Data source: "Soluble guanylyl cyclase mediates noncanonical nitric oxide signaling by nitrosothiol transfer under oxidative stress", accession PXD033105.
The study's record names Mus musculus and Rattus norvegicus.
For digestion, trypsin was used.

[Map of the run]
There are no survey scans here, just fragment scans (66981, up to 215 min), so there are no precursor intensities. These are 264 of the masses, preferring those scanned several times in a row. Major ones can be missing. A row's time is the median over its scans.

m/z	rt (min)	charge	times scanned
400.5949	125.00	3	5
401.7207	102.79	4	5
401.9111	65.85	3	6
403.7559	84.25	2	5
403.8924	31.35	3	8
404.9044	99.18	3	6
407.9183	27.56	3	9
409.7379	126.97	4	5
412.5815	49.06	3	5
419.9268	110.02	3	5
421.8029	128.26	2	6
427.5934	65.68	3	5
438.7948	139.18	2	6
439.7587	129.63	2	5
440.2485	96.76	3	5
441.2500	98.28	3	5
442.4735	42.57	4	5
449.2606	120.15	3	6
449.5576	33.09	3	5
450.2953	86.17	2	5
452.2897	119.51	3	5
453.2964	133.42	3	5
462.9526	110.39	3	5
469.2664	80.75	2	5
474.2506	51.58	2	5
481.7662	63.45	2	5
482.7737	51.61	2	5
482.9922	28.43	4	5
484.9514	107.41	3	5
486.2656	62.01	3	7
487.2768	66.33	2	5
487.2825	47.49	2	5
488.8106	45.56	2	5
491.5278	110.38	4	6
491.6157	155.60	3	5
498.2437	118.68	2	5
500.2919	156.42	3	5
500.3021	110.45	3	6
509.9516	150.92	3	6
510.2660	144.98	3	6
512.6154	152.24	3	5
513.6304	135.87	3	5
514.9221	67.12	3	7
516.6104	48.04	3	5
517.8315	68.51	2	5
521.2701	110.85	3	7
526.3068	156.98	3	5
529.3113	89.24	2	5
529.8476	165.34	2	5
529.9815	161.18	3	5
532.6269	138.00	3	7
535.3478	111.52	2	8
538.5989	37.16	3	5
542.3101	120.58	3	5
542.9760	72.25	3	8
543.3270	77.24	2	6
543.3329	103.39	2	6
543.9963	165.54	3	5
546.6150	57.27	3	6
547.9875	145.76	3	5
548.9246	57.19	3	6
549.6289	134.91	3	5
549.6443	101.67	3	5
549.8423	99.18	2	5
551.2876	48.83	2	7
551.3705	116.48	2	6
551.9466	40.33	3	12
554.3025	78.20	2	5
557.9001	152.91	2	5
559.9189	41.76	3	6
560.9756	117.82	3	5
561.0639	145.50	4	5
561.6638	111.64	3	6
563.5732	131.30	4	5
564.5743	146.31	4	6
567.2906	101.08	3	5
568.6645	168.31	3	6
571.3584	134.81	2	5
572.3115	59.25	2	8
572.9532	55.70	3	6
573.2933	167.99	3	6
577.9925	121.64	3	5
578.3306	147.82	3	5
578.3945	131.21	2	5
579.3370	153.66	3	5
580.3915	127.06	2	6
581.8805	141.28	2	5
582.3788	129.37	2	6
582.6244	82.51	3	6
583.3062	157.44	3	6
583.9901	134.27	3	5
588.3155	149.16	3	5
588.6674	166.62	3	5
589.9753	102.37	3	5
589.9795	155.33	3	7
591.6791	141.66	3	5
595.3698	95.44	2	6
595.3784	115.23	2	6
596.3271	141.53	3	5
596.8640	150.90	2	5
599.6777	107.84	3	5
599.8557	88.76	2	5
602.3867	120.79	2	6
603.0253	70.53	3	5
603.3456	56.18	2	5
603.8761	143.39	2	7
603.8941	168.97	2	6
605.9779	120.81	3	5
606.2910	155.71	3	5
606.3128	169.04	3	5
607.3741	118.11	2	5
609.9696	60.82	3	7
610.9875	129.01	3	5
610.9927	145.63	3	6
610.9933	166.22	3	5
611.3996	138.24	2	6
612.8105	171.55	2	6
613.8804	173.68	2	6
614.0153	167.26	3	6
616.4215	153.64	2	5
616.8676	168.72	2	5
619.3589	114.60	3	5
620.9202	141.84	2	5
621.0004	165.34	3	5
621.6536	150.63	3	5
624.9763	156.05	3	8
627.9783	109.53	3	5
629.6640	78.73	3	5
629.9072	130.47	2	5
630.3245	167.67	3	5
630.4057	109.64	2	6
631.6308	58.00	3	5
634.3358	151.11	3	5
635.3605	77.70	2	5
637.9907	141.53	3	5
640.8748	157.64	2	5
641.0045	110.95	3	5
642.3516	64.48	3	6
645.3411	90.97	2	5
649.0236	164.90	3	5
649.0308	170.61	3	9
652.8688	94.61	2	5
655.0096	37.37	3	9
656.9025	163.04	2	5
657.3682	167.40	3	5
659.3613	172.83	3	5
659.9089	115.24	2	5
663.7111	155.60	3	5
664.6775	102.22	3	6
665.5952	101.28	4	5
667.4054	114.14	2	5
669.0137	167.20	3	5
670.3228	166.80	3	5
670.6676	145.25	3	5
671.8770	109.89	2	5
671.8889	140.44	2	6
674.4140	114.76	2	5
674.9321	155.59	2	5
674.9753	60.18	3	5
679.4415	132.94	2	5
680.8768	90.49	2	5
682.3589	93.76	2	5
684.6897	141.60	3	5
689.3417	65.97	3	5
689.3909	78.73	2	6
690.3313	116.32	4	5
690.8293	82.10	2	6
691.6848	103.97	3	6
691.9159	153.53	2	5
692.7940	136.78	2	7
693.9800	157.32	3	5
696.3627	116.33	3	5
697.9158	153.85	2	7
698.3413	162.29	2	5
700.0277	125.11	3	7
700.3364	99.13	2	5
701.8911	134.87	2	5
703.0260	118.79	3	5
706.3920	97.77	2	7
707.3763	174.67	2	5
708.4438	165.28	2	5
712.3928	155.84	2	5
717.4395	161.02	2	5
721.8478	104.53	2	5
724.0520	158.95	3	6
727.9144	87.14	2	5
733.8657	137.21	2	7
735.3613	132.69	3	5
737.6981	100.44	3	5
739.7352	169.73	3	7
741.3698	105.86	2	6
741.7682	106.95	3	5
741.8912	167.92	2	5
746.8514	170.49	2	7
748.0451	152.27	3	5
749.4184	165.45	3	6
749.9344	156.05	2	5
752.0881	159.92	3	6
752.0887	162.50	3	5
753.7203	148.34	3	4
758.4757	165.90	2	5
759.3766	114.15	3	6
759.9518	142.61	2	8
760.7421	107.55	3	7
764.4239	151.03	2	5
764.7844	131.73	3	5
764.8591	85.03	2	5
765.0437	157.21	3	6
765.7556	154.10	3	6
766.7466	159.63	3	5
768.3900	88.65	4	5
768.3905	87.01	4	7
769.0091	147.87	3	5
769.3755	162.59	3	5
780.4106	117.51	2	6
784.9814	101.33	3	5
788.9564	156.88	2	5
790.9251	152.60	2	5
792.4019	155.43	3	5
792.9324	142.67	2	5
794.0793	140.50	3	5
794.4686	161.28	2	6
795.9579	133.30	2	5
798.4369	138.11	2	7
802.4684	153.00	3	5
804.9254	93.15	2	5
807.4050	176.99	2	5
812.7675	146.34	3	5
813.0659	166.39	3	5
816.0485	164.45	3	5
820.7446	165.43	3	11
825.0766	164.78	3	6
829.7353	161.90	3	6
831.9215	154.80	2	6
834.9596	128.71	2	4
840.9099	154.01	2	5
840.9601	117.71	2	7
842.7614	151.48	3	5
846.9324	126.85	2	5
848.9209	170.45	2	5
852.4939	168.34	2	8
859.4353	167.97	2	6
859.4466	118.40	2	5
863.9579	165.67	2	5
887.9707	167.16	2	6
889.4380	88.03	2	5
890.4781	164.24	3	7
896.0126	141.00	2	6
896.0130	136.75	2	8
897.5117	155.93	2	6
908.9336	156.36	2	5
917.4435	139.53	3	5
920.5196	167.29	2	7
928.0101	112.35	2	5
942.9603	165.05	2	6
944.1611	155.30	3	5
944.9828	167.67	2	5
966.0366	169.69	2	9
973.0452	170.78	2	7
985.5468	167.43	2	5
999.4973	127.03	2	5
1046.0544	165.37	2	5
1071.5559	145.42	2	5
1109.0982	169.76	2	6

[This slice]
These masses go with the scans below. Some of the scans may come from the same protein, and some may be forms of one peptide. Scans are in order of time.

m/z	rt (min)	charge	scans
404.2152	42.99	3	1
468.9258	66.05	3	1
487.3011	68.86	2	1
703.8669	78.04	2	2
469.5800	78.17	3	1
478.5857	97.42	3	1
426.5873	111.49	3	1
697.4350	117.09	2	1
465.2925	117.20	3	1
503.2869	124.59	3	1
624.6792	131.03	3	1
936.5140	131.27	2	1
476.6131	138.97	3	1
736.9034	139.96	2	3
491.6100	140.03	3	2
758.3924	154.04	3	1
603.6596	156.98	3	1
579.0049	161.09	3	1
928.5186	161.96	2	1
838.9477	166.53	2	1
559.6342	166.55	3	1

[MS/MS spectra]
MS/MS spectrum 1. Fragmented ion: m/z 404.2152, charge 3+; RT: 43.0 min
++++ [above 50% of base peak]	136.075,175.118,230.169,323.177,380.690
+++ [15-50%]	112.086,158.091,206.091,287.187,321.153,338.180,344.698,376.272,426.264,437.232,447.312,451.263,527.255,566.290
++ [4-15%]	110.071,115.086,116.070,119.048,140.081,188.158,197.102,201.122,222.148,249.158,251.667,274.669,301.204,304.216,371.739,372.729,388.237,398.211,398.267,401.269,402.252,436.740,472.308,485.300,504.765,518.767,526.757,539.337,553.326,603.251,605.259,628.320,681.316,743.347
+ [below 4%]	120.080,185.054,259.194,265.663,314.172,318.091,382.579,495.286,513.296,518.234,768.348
Best hit: [TMT6plex]-GRSDDIYR
Assignment confidence: 99%
From: UDP-glucose:glycoprotein glucosyltransferase 1 (Uggt1, Q9JLA3, Rattus norvegicus)
Assignments: immonium Y = 136.075, b5^2 = 380.690, cleaved tag = 230.169, y1 = 175.118, b4^2 = 323.177, y3 = 451.263, y2 = 338.180, y4 = 566.290, b1 = 287.187, y1-17 = 158.091, b6^2 = 437.232, immonium R-17 = 112.086, y2-17 = 321.153, b2-17 = 426.264, b5-17 = 743.347, b4-17 = 628.320, b2^2 = 222.148, y5 = 681.316, parent-18^3 = 398.211, b7^2 = 518.767, internal SDD = 318.091, a1 = 259.194, y6 = 768.348, b3^2 = 265.663, b4-18^2 = 314.172, b3-17 = 513.296

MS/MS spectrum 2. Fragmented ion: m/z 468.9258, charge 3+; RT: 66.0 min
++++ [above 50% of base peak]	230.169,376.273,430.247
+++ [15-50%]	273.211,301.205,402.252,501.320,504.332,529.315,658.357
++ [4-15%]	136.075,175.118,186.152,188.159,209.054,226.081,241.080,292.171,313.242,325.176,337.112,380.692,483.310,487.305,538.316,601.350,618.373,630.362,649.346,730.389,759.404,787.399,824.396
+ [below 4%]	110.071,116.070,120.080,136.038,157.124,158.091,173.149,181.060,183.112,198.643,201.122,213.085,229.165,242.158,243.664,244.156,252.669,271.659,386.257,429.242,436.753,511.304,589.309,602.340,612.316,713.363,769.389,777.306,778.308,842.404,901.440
Best hit: [TMT6plex]-AEVEENQK[TMT6plex]
Assignment confidence: 99%
From: UDP-glucose:glycoprotein glucosyltransferase 1 (Uggt1, Q9JLA3, Rattus norvegicus)
Assignments: b2 = 430.247, cleaved tag = 230.169, y1 = 376.273, b3 = 529.315, b4 = 658.357, b1 = 301.205, a2 = 402.252, a1 = 273.211, a3 = 501.320, y2 = 504.332, b5 = 787.399, y2-17 = 487.305, y3 = 618.373, a4 = 630.362, y3-17 = 601.350, y4-17 = 730.389, a5 = 759.404, b3-18 = 511.304, b6 = 901.440, b5-18 = 769.389, y2-17^2 = 244.156, y2^2 = 252.669

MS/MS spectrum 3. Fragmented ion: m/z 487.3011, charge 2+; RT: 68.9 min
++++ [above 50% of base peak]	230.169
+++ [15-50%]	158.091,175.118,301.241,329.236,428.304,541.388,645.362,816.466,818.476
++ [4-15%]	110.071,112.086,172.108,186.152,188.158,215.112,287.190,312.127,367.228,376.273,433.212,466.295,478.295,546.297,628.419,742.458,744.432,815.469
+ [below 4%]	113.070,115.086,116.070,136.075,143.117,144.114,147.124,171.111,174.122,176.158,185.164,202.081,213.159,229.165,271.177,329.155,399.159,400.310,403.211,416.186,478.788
Best hit: [TMT6plex]-VVISNGR
Assignment confidence: 99%
From: UDP-glucose:glycoprotein glucosyltransferase 1 (Uggt1, Q9JLA3, Rattus norvegicus)
Assignments: cleaved tag = 230.169, b1 = 329.236, b2 = 428.304, y6 = 645.362, a1 = 301.241, y1-17 = 158.091, y1 = 175.118, b3 = 541.388, y2-17 = 215.112, b4 = 628.419, y4 = 433.212, immonium R-17 = 112.086, y5 = 546.297, parent-18^2 = 478.295, b5 = 742.458, internal VI-28 = 185.164, internal SN = 202.081, a2 = 400.310, y4-17 = 416.186, parent-17^2 = 478.788, y3-17 = 329.155, internal VI = 213.159

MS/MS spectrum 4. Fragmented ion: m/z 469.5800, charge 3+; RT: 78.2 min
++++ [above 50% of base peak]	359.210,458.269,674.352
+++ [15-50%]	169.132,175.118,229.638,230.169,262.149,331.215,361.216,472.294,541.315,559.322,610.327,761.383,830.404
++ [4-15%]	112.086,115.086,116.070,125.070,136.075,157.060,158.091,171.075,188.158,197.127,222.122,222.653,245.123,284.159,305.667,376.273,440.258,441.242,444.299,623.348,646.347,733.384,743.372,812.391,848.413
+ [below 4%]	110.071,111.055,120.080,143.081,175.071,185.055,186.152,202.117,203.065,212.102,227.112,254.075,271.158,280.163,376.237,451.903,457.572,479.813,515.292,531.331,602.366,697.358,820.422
Best hit: [TMT6plex]-EISDSSTPVSR
Assignment confidence: 99%
From: UDP-glucose:glycoprotein glucosyltransferase 1 (Uggt1, Q9JLA3, Rattus norvegicus)
Assignments: y4 = 458.269, b4 = 674.352, b1 = 359.210, cleaved tag = 230.169, b2 = 472.294, y1 = 175.118, y3 = 361.216, b3 = 559.322, internal PV-28 = 169.132, y4^2 = 229.638, b6-18 = 830.404, a1 = 331.215, y2 = 262.149, b5 = 761.383, b3-18 = 541.315, y1-17 = 158.091, y2-17 = 245.123, a2 = 444.299, b5-18 = 743.372, y4-17 = 441.242, b6 = 848.413, y6 = 646.347, internal PV = 197.127, y4-18 = 440.258, y7 = 733.384, internal SS-18 = 157.060, internal PVS = 284.159, immonium R-17 = 112.086, internal SD = 203.065, y5-18^2 = 271.158, internal SD-18 = 185.055, a3 = 531.331, a6 = 820.422, internal SS = 175.071, y5^2 = 280.163

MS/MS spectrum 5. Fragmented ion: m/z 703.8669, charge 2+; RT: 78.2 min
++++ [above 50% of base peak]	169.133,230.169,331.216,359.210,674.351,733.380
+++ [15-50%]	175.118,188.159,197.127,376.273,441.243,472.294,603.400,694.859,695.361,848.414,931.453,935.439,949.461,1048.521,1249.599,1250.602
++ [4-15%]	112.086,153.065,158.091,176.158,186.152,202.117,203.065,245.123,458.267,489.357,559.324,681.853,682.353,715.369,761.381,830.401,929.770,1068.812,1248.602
Same neutral mass as scan 4, in a different charge state and at about the same time. The peaks in common include scan 4's b2, b3, b4, b5, b6, y1, y4 and y7.
Best hit: [TMT6plex]-EISDSSTPVSR
Assignment confidence: 99%
From: UDP-glucose:glycoprotein glucosyltransferase 1 (Uggt1, Q9JLA3, Rattus norvegicus)
Assignments: b4 = 674.351, y7 = 733.380, b1 = 359.210, cleaved tag = 230.169, a1 = 331.216, internal PV-28 = 169.133, b2 = 472.294, y1 = 175.118, y4-17 = 441.243, b6 = 848.414, y10 = 1048.521, b7 = 949.461, y9 = 935.439, internal PV = 197.127, b7-18 = 931.453, parent-18^2 = 694.859, b3 = 559.324, b5 = 761.381, y2-17 = 245.123, y1-17 = 158.091, y7-18 = 715.369, internal SD = 203.065, immonium R-17 = 112.086, y4 = 458.267, b6-18 = 830.401

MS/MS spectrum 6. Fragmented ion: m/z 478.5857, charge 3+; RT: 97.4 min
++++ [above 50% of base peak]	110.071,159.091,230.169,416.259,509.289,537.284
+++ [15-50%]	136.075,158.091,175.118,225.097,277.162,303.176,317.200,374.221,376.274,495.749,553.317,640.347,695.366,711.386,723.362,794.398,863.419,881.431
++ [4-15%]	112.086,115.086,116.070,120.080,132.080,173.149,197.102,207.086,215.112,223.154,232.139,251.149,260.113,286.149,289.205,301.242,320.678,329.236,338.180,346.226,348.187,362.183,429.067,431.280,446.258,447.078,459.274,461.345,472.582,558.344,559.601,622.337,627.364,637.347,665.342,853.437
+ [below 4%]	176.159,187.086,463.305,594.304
Best hit: [TMT6plex]-SGYWASHLAGR
Assignment confidence: 99%
From: UDP-glucose:glycoprotein glucosyltransferase 1 (Uggt1, Q9JLA3, Rattus norvegicus)
Assignments: immonium H = 110.071, immonium W = 159.091, b3 = 537.284, cleaved tag = 230.169, y4 = 416.259, a3 = 509.289, y3 = 303.176, b4 = 723.362, b2 = 374.221, y6 = 640.347, y1 = 175.118, y5^2 = 277.162, immonium Y = 136.075, y5 = 553.317, b6 = 881.431, b5 = 794.398, internal SH = 225.097, y1-17 = 158.091, a4 = 695.366, y7 = 711.386, b1 = 317.200, b6-18 = 863.419, y2-17 = 215.112, y6^2 = 320.678, internal HL-28 = 223.154, internal HL = 251.149, internal SHL = 338.180, a2 = 346.226, y3-17 = 286.149, internal SH-28 = 197.102, immonium R-17 = 112.086, internal SH-18 = 207.086, y6-18 = 622.337, a6 = 853.437, y2 = 232.139, a1 = 289.205, parent-18^3 = 472.582

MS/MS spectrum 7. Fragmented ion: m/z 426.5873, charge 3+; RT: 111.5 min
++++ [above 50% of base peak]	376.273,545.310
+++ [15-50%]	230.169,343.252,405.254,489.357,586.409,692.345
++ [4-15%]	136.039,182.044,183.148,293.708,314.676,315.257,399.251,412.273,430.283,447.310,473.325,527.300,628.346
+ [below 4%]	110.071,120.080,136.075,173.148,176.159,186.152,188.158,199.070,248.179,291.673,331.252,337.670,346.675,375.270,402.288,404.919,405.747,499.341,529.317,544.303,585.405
Best hit: [TMT6plex]-LSDM[Oxidation]PLK[TMT6plex]
Assignment confidence: 99%
From: UDP-glucose:glycoprotein glucosyltransferase 1 (Uggt1, Q9JLA3, Rattus norvegicus)
Assignments: b3 = 545.310, y1 = 376.273, y3 = 586.409, cleaved tag = 230.169, parent-64^3 = 405.254, y2 = 489.357, b4 = 692.345, b1 = 343.252, a1 = 315.257, b2 = 430.283, b4-64 = 628.346, y3^2 = 293.708, b2-18 = 412.273, b3-18 = 527.300, a2 = 402.288

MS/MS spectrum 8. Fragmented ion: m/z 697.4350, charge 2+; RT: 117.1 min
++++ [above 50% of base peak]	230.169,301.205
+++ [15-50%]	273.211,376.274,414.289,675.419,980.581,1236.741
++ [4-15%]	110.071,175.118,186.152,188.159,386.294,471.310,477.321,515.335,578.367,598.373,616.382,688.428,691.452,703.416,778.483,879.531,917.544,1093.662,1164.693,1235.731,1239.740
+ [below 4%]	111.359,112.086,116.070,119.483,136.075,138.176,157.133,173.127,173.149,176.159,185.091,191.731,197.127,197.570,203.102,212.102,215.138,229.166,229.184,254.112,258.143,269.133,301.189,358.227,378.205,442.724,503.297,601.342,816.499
Best hit: [TMT6plex]-AITTSLTTK[TMT6plex]
Assignment confidence: 99%
From: UDP-glucose:glycoprotein glucosyltransferase 1 (Uggt1, Q9JLA3, Rattus norvegicus)
Assignments: cleaved tag = 230.169, b1 = 301.205, a1 = 273.211, b2 = 414.289, y7 = 980.581, y1 = 376.274, a5 = 675.419, a2 = 386.294, b3 = 515.335, b4 = 616.382, y3 = 578.367, y6 = 879.531, y5 = 778.483, y2 = 477.321, y8 = 1093.662, b7 = 917.544, b5 = 703.416, y4 = 691.452, parent-18^2 = 688.428, b4-18 = 598.373, b6 = 816.499, internal TT-18 = 185.091, internal IT = 215.138, internal TT = 203.102, internal IT-18 = 197.127

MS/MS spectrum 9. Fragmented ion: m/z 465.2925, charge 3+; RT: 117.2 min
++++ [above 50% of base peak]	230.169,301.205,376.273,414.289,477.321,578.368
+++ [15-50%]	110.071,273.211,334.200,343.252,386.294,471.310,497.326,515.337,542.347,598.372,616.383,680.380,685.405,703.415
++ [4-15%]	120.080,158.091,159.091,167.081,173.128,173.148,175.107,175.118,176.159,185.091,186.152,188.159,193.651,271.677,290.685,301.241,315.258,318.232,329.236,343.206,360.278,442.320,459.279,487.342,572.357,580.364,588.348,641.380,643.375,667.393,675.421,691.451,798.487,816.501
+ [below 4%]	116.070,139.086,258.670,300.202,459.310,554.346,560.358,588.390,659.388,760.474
The same neutral mass as scan 8, in a different charge state and at about the same time. The peaks in common include that scan's b3, b4, b5, b6, y1, y2, y3 and y4.
Best hit: [TMT6plex]-AITTSLTTK[TMT6plex]
Assignment confidence: 99%
From: UDP-glucose:glycoprotein glucosyltransferase 1 (Uggt1, Q9JLA3, Rattus norvegicus)
Assignments: cleaved tag = 230.169, b1 = 301.205, y2 = 477.321, y1 = 376.273, y3 = 578.368, b2 = 414.289, b5 = 703.415, b5-18 = 685.405, b3 = 515.337, a1 = 273.211, b4 = 616.383, b4-18 = 598.372, a2 = 386.294, b3-18 = 497.326, a5 = 675.421, b6 = 816.501, b6-18 = 798.487, y4 = 691.451, a3 = 487.342, a4 = 588.390, y2-18 = 459.310, y3-18 = 560.358, y5-18 = 760.474

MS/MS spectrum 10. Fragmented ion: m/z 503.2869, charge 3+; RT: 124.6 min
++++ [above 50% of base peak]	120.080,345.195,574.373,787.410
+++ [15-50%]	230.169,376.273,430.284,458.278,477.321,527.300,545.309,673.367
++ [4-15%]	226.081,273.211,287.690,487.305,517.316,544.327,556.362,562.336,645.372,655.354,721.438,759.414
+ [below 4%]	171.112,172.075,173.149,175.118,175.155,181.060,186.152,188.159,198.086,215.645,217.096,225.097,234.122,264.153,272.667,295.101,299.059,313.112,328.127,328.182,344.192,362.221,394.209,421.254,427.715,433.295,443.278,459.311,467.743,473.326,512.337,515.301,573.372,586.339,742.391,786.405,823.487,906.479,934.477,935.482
Best hit: [TMT6plex]-DISQNFPTK[TMT6plex]
Assignment confidence: 99%
From: UDP-glucose:glycoprotein glucosyltransferase 1 (Uggt1, Q9JLA3, Rattus norvegicus)
Assignments: y3 = 574.373, immonium F = 120.080, b1 = 345.195, b5 = 787.410, b2 = 458.278, y2 = 477.321, b4 = 673.367, y1 = 376.273, b3 = 545.309, cleaved tag = 230.169, b3-18 = 527.300, a2 = 430.284, y3^2 = 287.690, a5 = 759.414, a4 = 645.372, a3 = 517.316, y3-18 = 556.362, b4-18 = 655.354, y4 = 721.438, a6 = 906.479, y2-18 = 459.311, b6 = 934.477

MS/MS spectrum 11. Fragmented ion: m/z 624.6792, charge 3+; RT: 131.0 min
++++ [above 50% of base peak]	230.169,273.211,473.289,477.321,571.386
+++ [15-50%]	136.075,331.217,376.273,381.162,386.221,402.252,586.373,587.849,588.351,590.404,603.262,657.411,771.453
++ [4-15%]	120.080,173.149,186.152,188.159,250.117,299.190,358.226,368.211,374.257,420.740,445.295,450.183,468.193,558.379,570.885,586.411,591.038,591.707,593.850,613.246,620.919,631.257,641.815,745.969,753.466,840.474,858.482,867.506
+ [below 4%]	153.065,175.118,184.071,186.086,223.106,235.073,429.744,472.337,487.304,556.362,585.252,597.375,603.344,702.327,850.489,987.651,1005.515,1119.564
Best hit: [TMT6plex]-TAAIANSM[Oxidation]NYLTK[TMT6plex]
Assignment confidence: 99%
From: UDP-glucose:glycoprotein glucosyltransferase 1 (Uggt1, Q9JLA3, Rattus norvegicus)
Assignments: cleaved tag = 230.169, b3 = 473.289, y2 = 477.321, b4 = 586.373, y1 = 376.273, y3 = 590.404, b5 = 657.411, b2 = 402.252, b6 = 771.453, immonium Y = 136.075, b1 = 331.217, y5 = 867.506, y4 = 753.466, a3 = 445.295, b7 = 858.482, a2 = 374.257, a4 = 558.379, b7-18 = 840.474, b8 = 1005.515, internal SM[Oxidation] = 235.073, y5-17 = 850.489, parent-64^3 = 603.344, b9 = 1119.564, internal AN = 186.086

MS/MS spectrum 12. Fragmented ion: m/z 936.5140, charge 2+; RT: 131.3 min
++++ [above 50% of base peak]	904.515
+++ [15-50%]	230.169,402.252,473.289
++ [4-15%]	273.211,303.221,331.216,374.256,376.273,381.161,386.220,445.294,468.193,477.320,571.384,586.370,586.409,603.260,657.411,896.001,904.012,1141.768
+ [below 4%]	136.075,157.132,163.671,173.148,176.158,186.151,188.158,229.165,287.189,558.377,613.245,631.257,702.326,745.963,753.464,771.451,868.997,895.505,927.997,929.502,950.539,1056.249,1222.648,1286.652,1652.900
The same neutral mass as scan 11, in a different charge state and at about the same time. The peaks in common include scan 11's b2, b3, b4, b5, b6, y1, y2 and y4.
Best hit: [TMT6plex]-TAAIANSM[Oxidation]NYLTK[TMT6plex]
Assignment confidence: 99%
From: UDP-glucose:glycoprotein glucosyltransferase 1 (Uggt1, Q9JLA3, Rattus norvegicus)
Assignments: parent-64^2 = 904.515, cleaved tag = 230.169, b3 = 473.289, b2 = 402.252, b1 = 331.216, y1 = 376.273, b4 = 586.370, b5 = 657.411, y2 = 477.320, a3 = 445.294, a2 = 374.256, a1 = 303.221, y9 = 1286.652, parent-17^2 = 927.997, b6 = 771.451, y9-64 = 1222.648, a4 = 558.377, y4 = 753.464, y6-64 = 950.539, immonium Y = 136.075

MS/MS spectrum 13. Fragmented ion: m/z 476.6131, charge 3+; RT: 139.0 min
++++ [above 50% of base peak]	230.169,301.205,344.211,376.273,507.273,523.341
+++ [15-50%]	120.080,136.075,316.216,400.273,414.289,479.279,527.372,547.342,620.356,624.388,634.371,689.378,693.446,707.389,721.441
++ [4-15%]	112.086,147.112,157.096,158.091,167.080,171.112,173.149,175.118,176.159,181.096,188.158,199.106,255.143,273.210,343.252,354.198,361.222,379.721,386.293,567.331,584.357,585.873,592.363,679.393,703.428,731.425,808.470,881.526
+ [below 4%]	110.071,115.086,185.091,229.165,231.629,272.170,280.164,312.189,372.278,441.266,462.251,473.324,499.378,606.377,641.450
Best hit: [TMT6plex]-NYLSPTFK[TMT6plex]
Assignment confidence: 99%
From: UDP-glucose:glycoprotein glucosyltransferase 1 (Uggt1, Q9JLA3, Rattus norvegicus)
Assignments: cleaved tag = 230.169, b2 = 507.273, b1 = 344.211, y1 = 376.273, y2 = 523.341, a2 = 479.279, b3 = 620.356, immonium F = 120.080, b4 = 707.389, y3 = 624.388, a1 = 316.216, immonium Y = 136.075, b4-18 = 689.378, y4 = 721.441, internal PT-28 = 171.112, a3 = 592.363, y4^2 = 361.222, a4 = 679.393, internal SP-18 = 167.080, y5 = 808.470, y4-18 = 703.428, internal SP-28 = 157.096, internal PT-18 = 181.096, internal PT = 199.106, internal SP = 185.091, y3-18 = 606.377

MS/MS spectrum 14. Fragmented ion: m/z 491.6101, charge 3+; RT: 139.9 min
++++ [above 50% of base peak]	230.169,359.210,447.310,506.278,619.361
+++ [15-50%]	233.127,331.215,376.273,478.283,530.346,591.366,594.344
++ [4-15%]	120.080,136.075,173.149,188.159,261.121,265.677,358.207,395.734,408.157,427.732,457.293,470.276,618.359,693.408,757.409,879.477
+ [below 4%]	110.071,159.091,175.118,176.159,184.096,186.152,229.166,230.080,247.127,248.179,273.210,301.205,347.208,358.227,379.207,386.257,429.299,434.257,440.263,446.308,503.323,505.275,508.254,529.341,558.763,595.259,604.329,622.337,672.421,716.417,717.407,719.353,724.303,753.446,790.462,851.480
Best hit: [TMT6plex]-EFIPYM[Oxidation]AK[TMT6plex]
Assignment confidence: 99%
From: UDP-glucose:glycoprotein glucosyltransferase 1 (Uggt1, Q9JLA3, Rattus norvegicus)
Assignments: b3 = 619.361, b2 = 506.278, b1 = 359.210, y2 = 447.310, cleaved tag = 230.169, y1 = 376.273, y3-64 = 530.346, a1 = 331.215, a2 = 478.283, y3 = 594.344, a3 = 591.366, internal PY-28 = 233.127, immonium F = 120.080, b5 = 879.477, immonium Y = 136.075, y4-64 = 693.408, parent-64^3 = 470.276, internal PY = 261.121, y4 = 757.409, internal PYM[Oxidation] = 408.157, y5^2 = 427.732, y5-64^2 = 395.734, y5-64 = 790.462, a5 = 851.480, y4^2 = 379.207, y2-18 = 429.299, y4-64^2 = 347.208, b4 = 716.417

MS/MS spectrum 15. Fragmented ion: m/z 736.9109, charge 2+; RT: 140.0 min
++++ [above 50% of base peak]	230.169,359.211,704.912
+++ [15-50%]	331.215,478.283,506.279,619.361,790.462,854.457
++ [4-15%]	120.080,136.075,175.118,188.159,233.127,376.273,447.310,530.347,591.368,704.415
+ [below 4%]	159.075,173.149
Same neutral mass as scan 14, at another charge and at about the same time. The peaks in common include scan 14's b1, b2, b3, y1 and y2.
Best hit: [TMT6plex]-EFIPYM[Oxidation]AK[TMT6plex]
Assignment confidence: 99%
From: UDP-glucose:glycoprotein glucosyltransferase 1 (Uggt1, Q9JLA3, Rattus norvegicus)
Assignments: parent-64^2 = 704.912, cleaved tag = 230.169, b1 = 359.211, b2 = 506.279, y5-64 = 790.462, b3 = 619.361, a1 = 331.215, a2 = 478.283, y5 = 854.457, y3-64 = 530.347, y2 = 447.310, y1 = 376.273, a3 = 591.368, immonium F = 120.080, immonium Y = 136.075

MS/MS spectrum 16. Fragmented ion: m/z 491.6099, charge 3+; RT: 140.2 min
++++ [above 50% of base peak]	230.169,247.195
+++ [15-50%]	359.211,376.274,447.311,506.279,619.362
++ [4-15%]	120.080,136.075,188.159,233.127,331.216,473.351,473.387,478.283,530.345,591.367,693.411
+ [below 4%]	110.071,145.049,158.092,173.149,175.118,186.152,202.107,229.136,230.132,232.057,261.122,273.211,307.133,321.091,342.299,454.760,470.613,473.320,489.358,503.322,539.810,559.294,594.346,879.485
Same precursor as scan 14 and at about the same time. Shared peaks include that scan's b1, b2, b3, b5, y1, y2 and y3.
Best hit: [TMT6plex]-EFIPYM[Oxidation]AK[TMT6plex]
Assignment confidence: 99%
From: UDP-glucose:glycoprotein glucosyltransferase 1 (Uggt1, Q9JLA3, Rattus norvegicus)
Assignments: cleaved tag = 230.169, b3 = 619.362, b1 = 359.211, b2 = 506.279, y2 = 447.311, y1 = 376.274, y3-64 = 530.345, a1 = 331.216, a3 = 591.367, a2 = 478.283, immonium F = 120.080, immonium Y = 136.075, y4-64 = 693.411, b5 = 879.485, y3 = 594.346

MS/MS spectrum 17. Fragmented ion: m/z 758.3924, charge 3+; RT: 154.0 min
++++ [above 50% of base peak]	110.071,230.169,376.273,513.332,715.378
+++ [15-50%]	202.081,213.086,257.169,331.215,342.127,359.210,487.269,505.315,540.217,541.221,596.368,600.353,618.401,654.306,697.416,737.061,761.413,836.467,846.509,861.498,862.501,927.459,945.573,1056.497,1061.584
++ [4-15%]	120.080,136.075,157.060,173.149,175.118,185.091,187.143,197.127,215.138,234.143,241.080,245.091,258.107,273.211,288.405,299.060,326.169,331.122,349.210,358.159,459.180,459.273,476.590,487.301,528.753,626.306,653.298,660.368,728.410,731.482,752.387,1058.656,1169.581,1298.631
Best hit: [TMT6plex]-EQLDPDELETITM[Oxidation]HK[TMT6plex]
Assignment confidence: 99%
From: UDP-glucose:glycoprotein glucosyltransferase 1 (Uggt1, Q9JLA3, Rattus norvegicus)
Assignments: b4 = 715.378, cleaved tag = 230.169, y1 = 376.273, immonium H = 110.071, y2 = 513.332, b7 = 1056.497, b2 = 487.269, internal DP = 213.086, parent-64^3 = 737.061, b1 = 359.210, b6 = 927.459, y2^2 = 257.169, y4-64 = 697.416, b3 = 600.353, internal PDE = 342.127, y3-64 = 596.368, a1 = 331.215, y4 = 761.413, b9 = 1298.631, parent-18^3 = 752.387, a2 = 459.273, internal DP-28 = 185.091, y3 = 660.368, internal TI = 215.138, b8 = 1169.581, internal DEL = 358.159, internal TI-28 = 187.143, internal TI-18 = 197.127, internal LDP = 326.169

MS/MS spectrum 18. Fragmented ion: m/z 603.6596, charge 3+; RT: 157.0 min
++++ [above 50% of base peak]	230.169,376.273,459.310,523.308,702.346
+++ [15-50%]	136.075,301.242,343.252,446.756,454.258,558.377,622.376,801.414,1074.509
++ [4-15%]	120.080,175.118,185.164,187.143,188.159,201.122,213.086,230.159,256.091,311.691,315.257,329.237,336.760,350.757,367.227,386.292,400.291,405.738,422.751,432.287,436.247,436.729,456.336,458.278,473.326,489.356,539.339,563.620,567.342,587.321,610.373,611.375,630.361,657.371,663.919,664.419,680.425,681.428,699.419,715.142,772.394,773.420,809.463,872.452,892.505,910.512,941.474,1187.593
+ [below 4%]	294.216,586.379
Best hit: [TMT6plex]-VEEDVASDLVM[Oxidation]K[TMT6plex]
Assignment confidence: 99%
From: UDP-glucose:glycoprotein glucosyltransferase 1 (Uggt1, Q9JLA3, Rattus norvegicus)
Assignments: b4 = 702.346, cleaved tag = 230.169, y2-64 = 459.310, y1 = 376.273, y2 = 523.308, b8 = 1074.509, b5 = 801.414, y3-64 = 558.377, y3 = 622.376, a1 = 301.242, b1 = 329.237, b6 = 872.452, b2 = 458.278, b3 = 587.321, b9 = 1187.593, b7-18 = 941.474, y3^2 = 311.691, a5 = 773.420

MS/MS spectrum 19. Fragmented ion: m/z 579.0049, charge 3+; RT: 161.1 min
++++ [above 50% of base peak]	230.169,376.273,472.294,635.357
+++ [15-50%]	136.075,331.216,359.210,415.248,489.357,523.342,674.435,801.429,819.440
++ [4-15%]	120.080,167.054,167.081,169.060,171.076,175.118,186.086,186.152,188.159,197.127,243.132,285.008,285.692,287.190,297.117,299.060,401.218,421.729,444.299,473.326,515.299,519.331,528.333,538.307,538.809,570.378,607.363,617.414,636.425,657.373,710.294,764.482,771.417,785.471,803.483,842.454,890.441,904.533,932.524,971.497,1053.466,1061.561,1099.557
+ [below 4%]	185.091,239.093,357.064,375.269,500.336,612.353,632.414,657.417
Best hit: [TMT6plex]-ELYPSLEGQLK[TMT6plex]
Assignment confidence: 99%
From: UDP-glucose:glycoprotein glucosyltransferase 1 (Uggt1, Q9JLA3, Rattus norvegicus)
Assignments: y1 = 376.273, cleaved tag = 230.169, b3 = 635.357, b2 = 472.294, b1 = 359.210, y2 = 489.357, b5-18 = 801.429, b5 = 819.440, y4 = 674.435, a1 = 331.216, immonium Y = 136.075, b6 = 932.524, a2 = 444.299, a3 = 607.363, internal GQ = 186.086, y5 = 803.483, internal PS-18 = 167.081, y3 = 617.414, a6 = 904.533, y5-18 = 785.471, internal LE = 243.132, b7 = 1061.561, internal PS = 185.091

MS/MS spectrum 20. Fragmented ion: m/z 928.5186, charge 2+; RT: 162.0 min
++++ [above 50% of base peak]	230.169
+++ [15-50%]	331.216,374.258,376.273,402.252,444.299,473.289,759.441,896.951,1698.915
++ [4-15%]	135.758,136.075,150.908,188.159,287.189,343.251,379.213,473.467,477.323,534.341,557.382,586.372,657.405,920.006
Compared with scan 12, this peptide measures about 15.99 Da lighter. Recurring here: that scan's b1, b2, b3, b4, b5, y1 and y2.
Best hit: [TMT6plex]-TAAIANSMNYLTK[TMT6plex]
Assignment confidence: 99%
From: UDP-glucose:glycoprotein glucosyltransferase 1 (Uggt1, Q9JLA3, Rattus norvegicus)
Assignments: cleaved tag = 230.169, b3 = 473.289, b2 = 402.252, b1 = 331.216, y1 = 376.273, a2 = 374.258, b4 = 586.372, parent-17^2 = 920.006, b5 = 657.405, y2 = 477.323, immonium Y = 136.075

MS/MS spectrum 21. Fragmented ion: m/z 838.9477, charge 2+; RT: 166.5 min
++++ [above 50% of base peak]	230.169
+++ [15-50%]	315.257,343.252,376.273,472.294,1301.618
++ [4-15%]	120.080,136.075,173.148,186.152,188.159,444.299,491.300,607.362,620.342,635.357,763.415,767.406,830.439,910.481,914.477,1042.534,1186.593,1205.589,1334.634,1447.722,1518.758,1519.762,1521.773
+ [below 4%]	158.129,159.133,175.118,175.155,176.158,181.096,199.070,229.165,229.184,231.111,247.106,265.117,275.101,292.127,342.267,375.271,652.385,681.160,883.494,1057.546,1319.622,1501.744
Best hit: [TMT6plex]-IEYQFFEDK[TMT6plex]
Assignment confidence: 99%
From: UDP-glucose:glycoprotein glucosyltransferase 1 (Uggt1, Q9JLA3, Rattus norvegicus)
Assignments: cleaved tag = 230.169, y1 = 376.273, b2 = 472.294, b1 = 343.252, a1 = 315.257, b8 = 1301.618, b4 = 763.415, y8 = 1334.634, a2 = 444.299, y2 = 491.300, b5 = 910.481, y7 = 1205.589, immonium Y = 136.075, b3 = 635.357, y4 = 767.406, immonium F = 120.080, parent-17^2 = 830.439, y6 = 1042.534, a3 = 607.362, y3 = 620.342, b7 = 1186.593, y5 = 914.477, b6 = 1057.546, internal YQ = 292.127

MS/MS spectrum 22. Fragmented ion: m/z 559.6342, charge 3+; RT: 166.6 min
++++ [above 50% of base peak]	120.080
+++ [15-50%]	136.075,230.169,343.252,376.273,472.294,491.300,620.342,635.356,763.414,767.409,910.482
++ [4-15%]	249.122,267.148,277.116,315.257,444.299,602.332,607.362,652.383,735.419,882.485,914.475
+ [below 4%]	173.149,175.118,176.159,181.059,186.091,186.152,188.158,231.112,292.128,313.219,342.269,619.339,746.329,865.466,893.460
Same neutral mass as scan 21, in a different charge state and at about the same time. Shared peaks include that scan's b3, b4, b5, y1, y2, y3, y4 and y5.
Best hit: [TMT6plex]-IEYQFFEDK[TMT6plex]
Assignment confidence: 99%
From: UDP-glucose:glycoprotein glucosyltransferase 1 (Uggt1, Q9JLA3, Rattus norvegicus)
Assignments: immonium F = 120.080, b2 = 472.294, cleaved tag = 230.169, b4 = 763.414, y3 = 620.342, y2 = 491.300, y1 = 376.273, b3 = 635.356, b1 = 343.252, immonium Y = 136.075, y4 = 767.409, b5 = 910.482, a1 = 315.257, a2 = 444.299, a3 = 607.362, a4 = 735.419, y3-18 = 602.332, y5 = 914.475, internal FE-28 = 249.122, a5 = 882.485, internal FE = 277.116, b5-17 = 893.460, internal YQ = 292.128

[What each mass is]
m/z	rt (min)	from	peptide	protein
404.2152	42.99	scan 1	[TMT6plex]-GRSDDIYR	Uggt1
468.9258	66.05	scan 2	[TMT6plex]-AEVEENQK[TMT6plex]	Uggt1
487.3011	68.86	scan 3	[TMT6plex]-VVISNGR	Uggt1
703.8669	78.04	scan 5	[TMT6plex]-EISDSSTPVSR	Uggt1
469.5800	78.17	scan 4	[TMT6plex]-EISDSSTPVSR	Uggt1
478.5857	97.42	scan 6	[TMT6plex]-SGYWASHLAGR	Uggt1
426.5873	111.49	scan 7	[TMT6plex]-LSDM[Oxidation]PLK[TMT6plex]	Uggt1
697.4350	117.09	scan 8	[TMT6plex]-AITTSLTTK[TMT6plex]	Uggt1
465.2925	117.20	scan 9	[TMT6plex]-AITTSLTTK[TMT6plex]	Uggt1
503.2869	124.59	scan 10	[TMT6plex]-DISQNFPTK[TMT6plex]	Uggt1
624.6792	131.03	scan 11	[TMT6plex]-TAAIANSM[Oxidation]NYLTK[TMT6plex]	Uggt1
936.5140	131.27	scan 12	[TMT6plex]-TAAIANSM[Oxidation]NYLTK[TMT6plex]	Uggt1
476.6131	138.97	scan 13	[TMT6plex]-NYLSPTFK[TMT6plex]	Uggt1
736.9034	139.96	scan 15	[TMT6plex]-EFIPYM[Oxidation]AK[TMT6plex]	Uggt1
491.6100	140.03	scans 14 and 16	[TMT6plex]-EFIPYM[Oxidation]AK[TMT6plex]	Uggt1
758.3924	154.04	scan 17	[TMT6plex]-EQLDPDELETITM[Oxidation]HK[TMT6plex]	Uggt1
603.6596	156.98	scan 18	[TMT6plex]-VEEDVASDLVM[Oxidation]K[TMT6plex]	Uggt1
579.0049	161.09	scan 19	[TMT6plex]-ELYPSLEGQLK[TMT6plex]	Uggt1
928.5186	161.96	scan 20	[TMT6plex]-TAAIANSMNYLTK[TMT6plex]	Uggt1
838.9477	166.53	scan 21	[TMT6plex]-IEYQFFEDK[TMT6plex]	Uggt1
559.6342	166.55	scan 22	[TMT6plex]-IEYQFFEDK[TMT6plex]	Uggt1

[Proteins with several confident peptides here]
- Scans 1, 2, 3, 4, 5, 6, 7, 8, 9, 10, 11, 12, 13, 14, 15, 16, 17, 18, 19, 20, 21 and 22: 15 peptides of UDP-glucose:glycoprotein glucosyltransferase 1 (Uggt1, Q9JLA3, Rattus norvegicus). These scans cover residues 46-54, 292-302, 348-356, 371-378, 644-658, 732-744, 802-812, 892-898, 938-949, 964-972, 1028-1034, 1170-1177, 1293-1308 and 1400-1410 of its 1551 residues.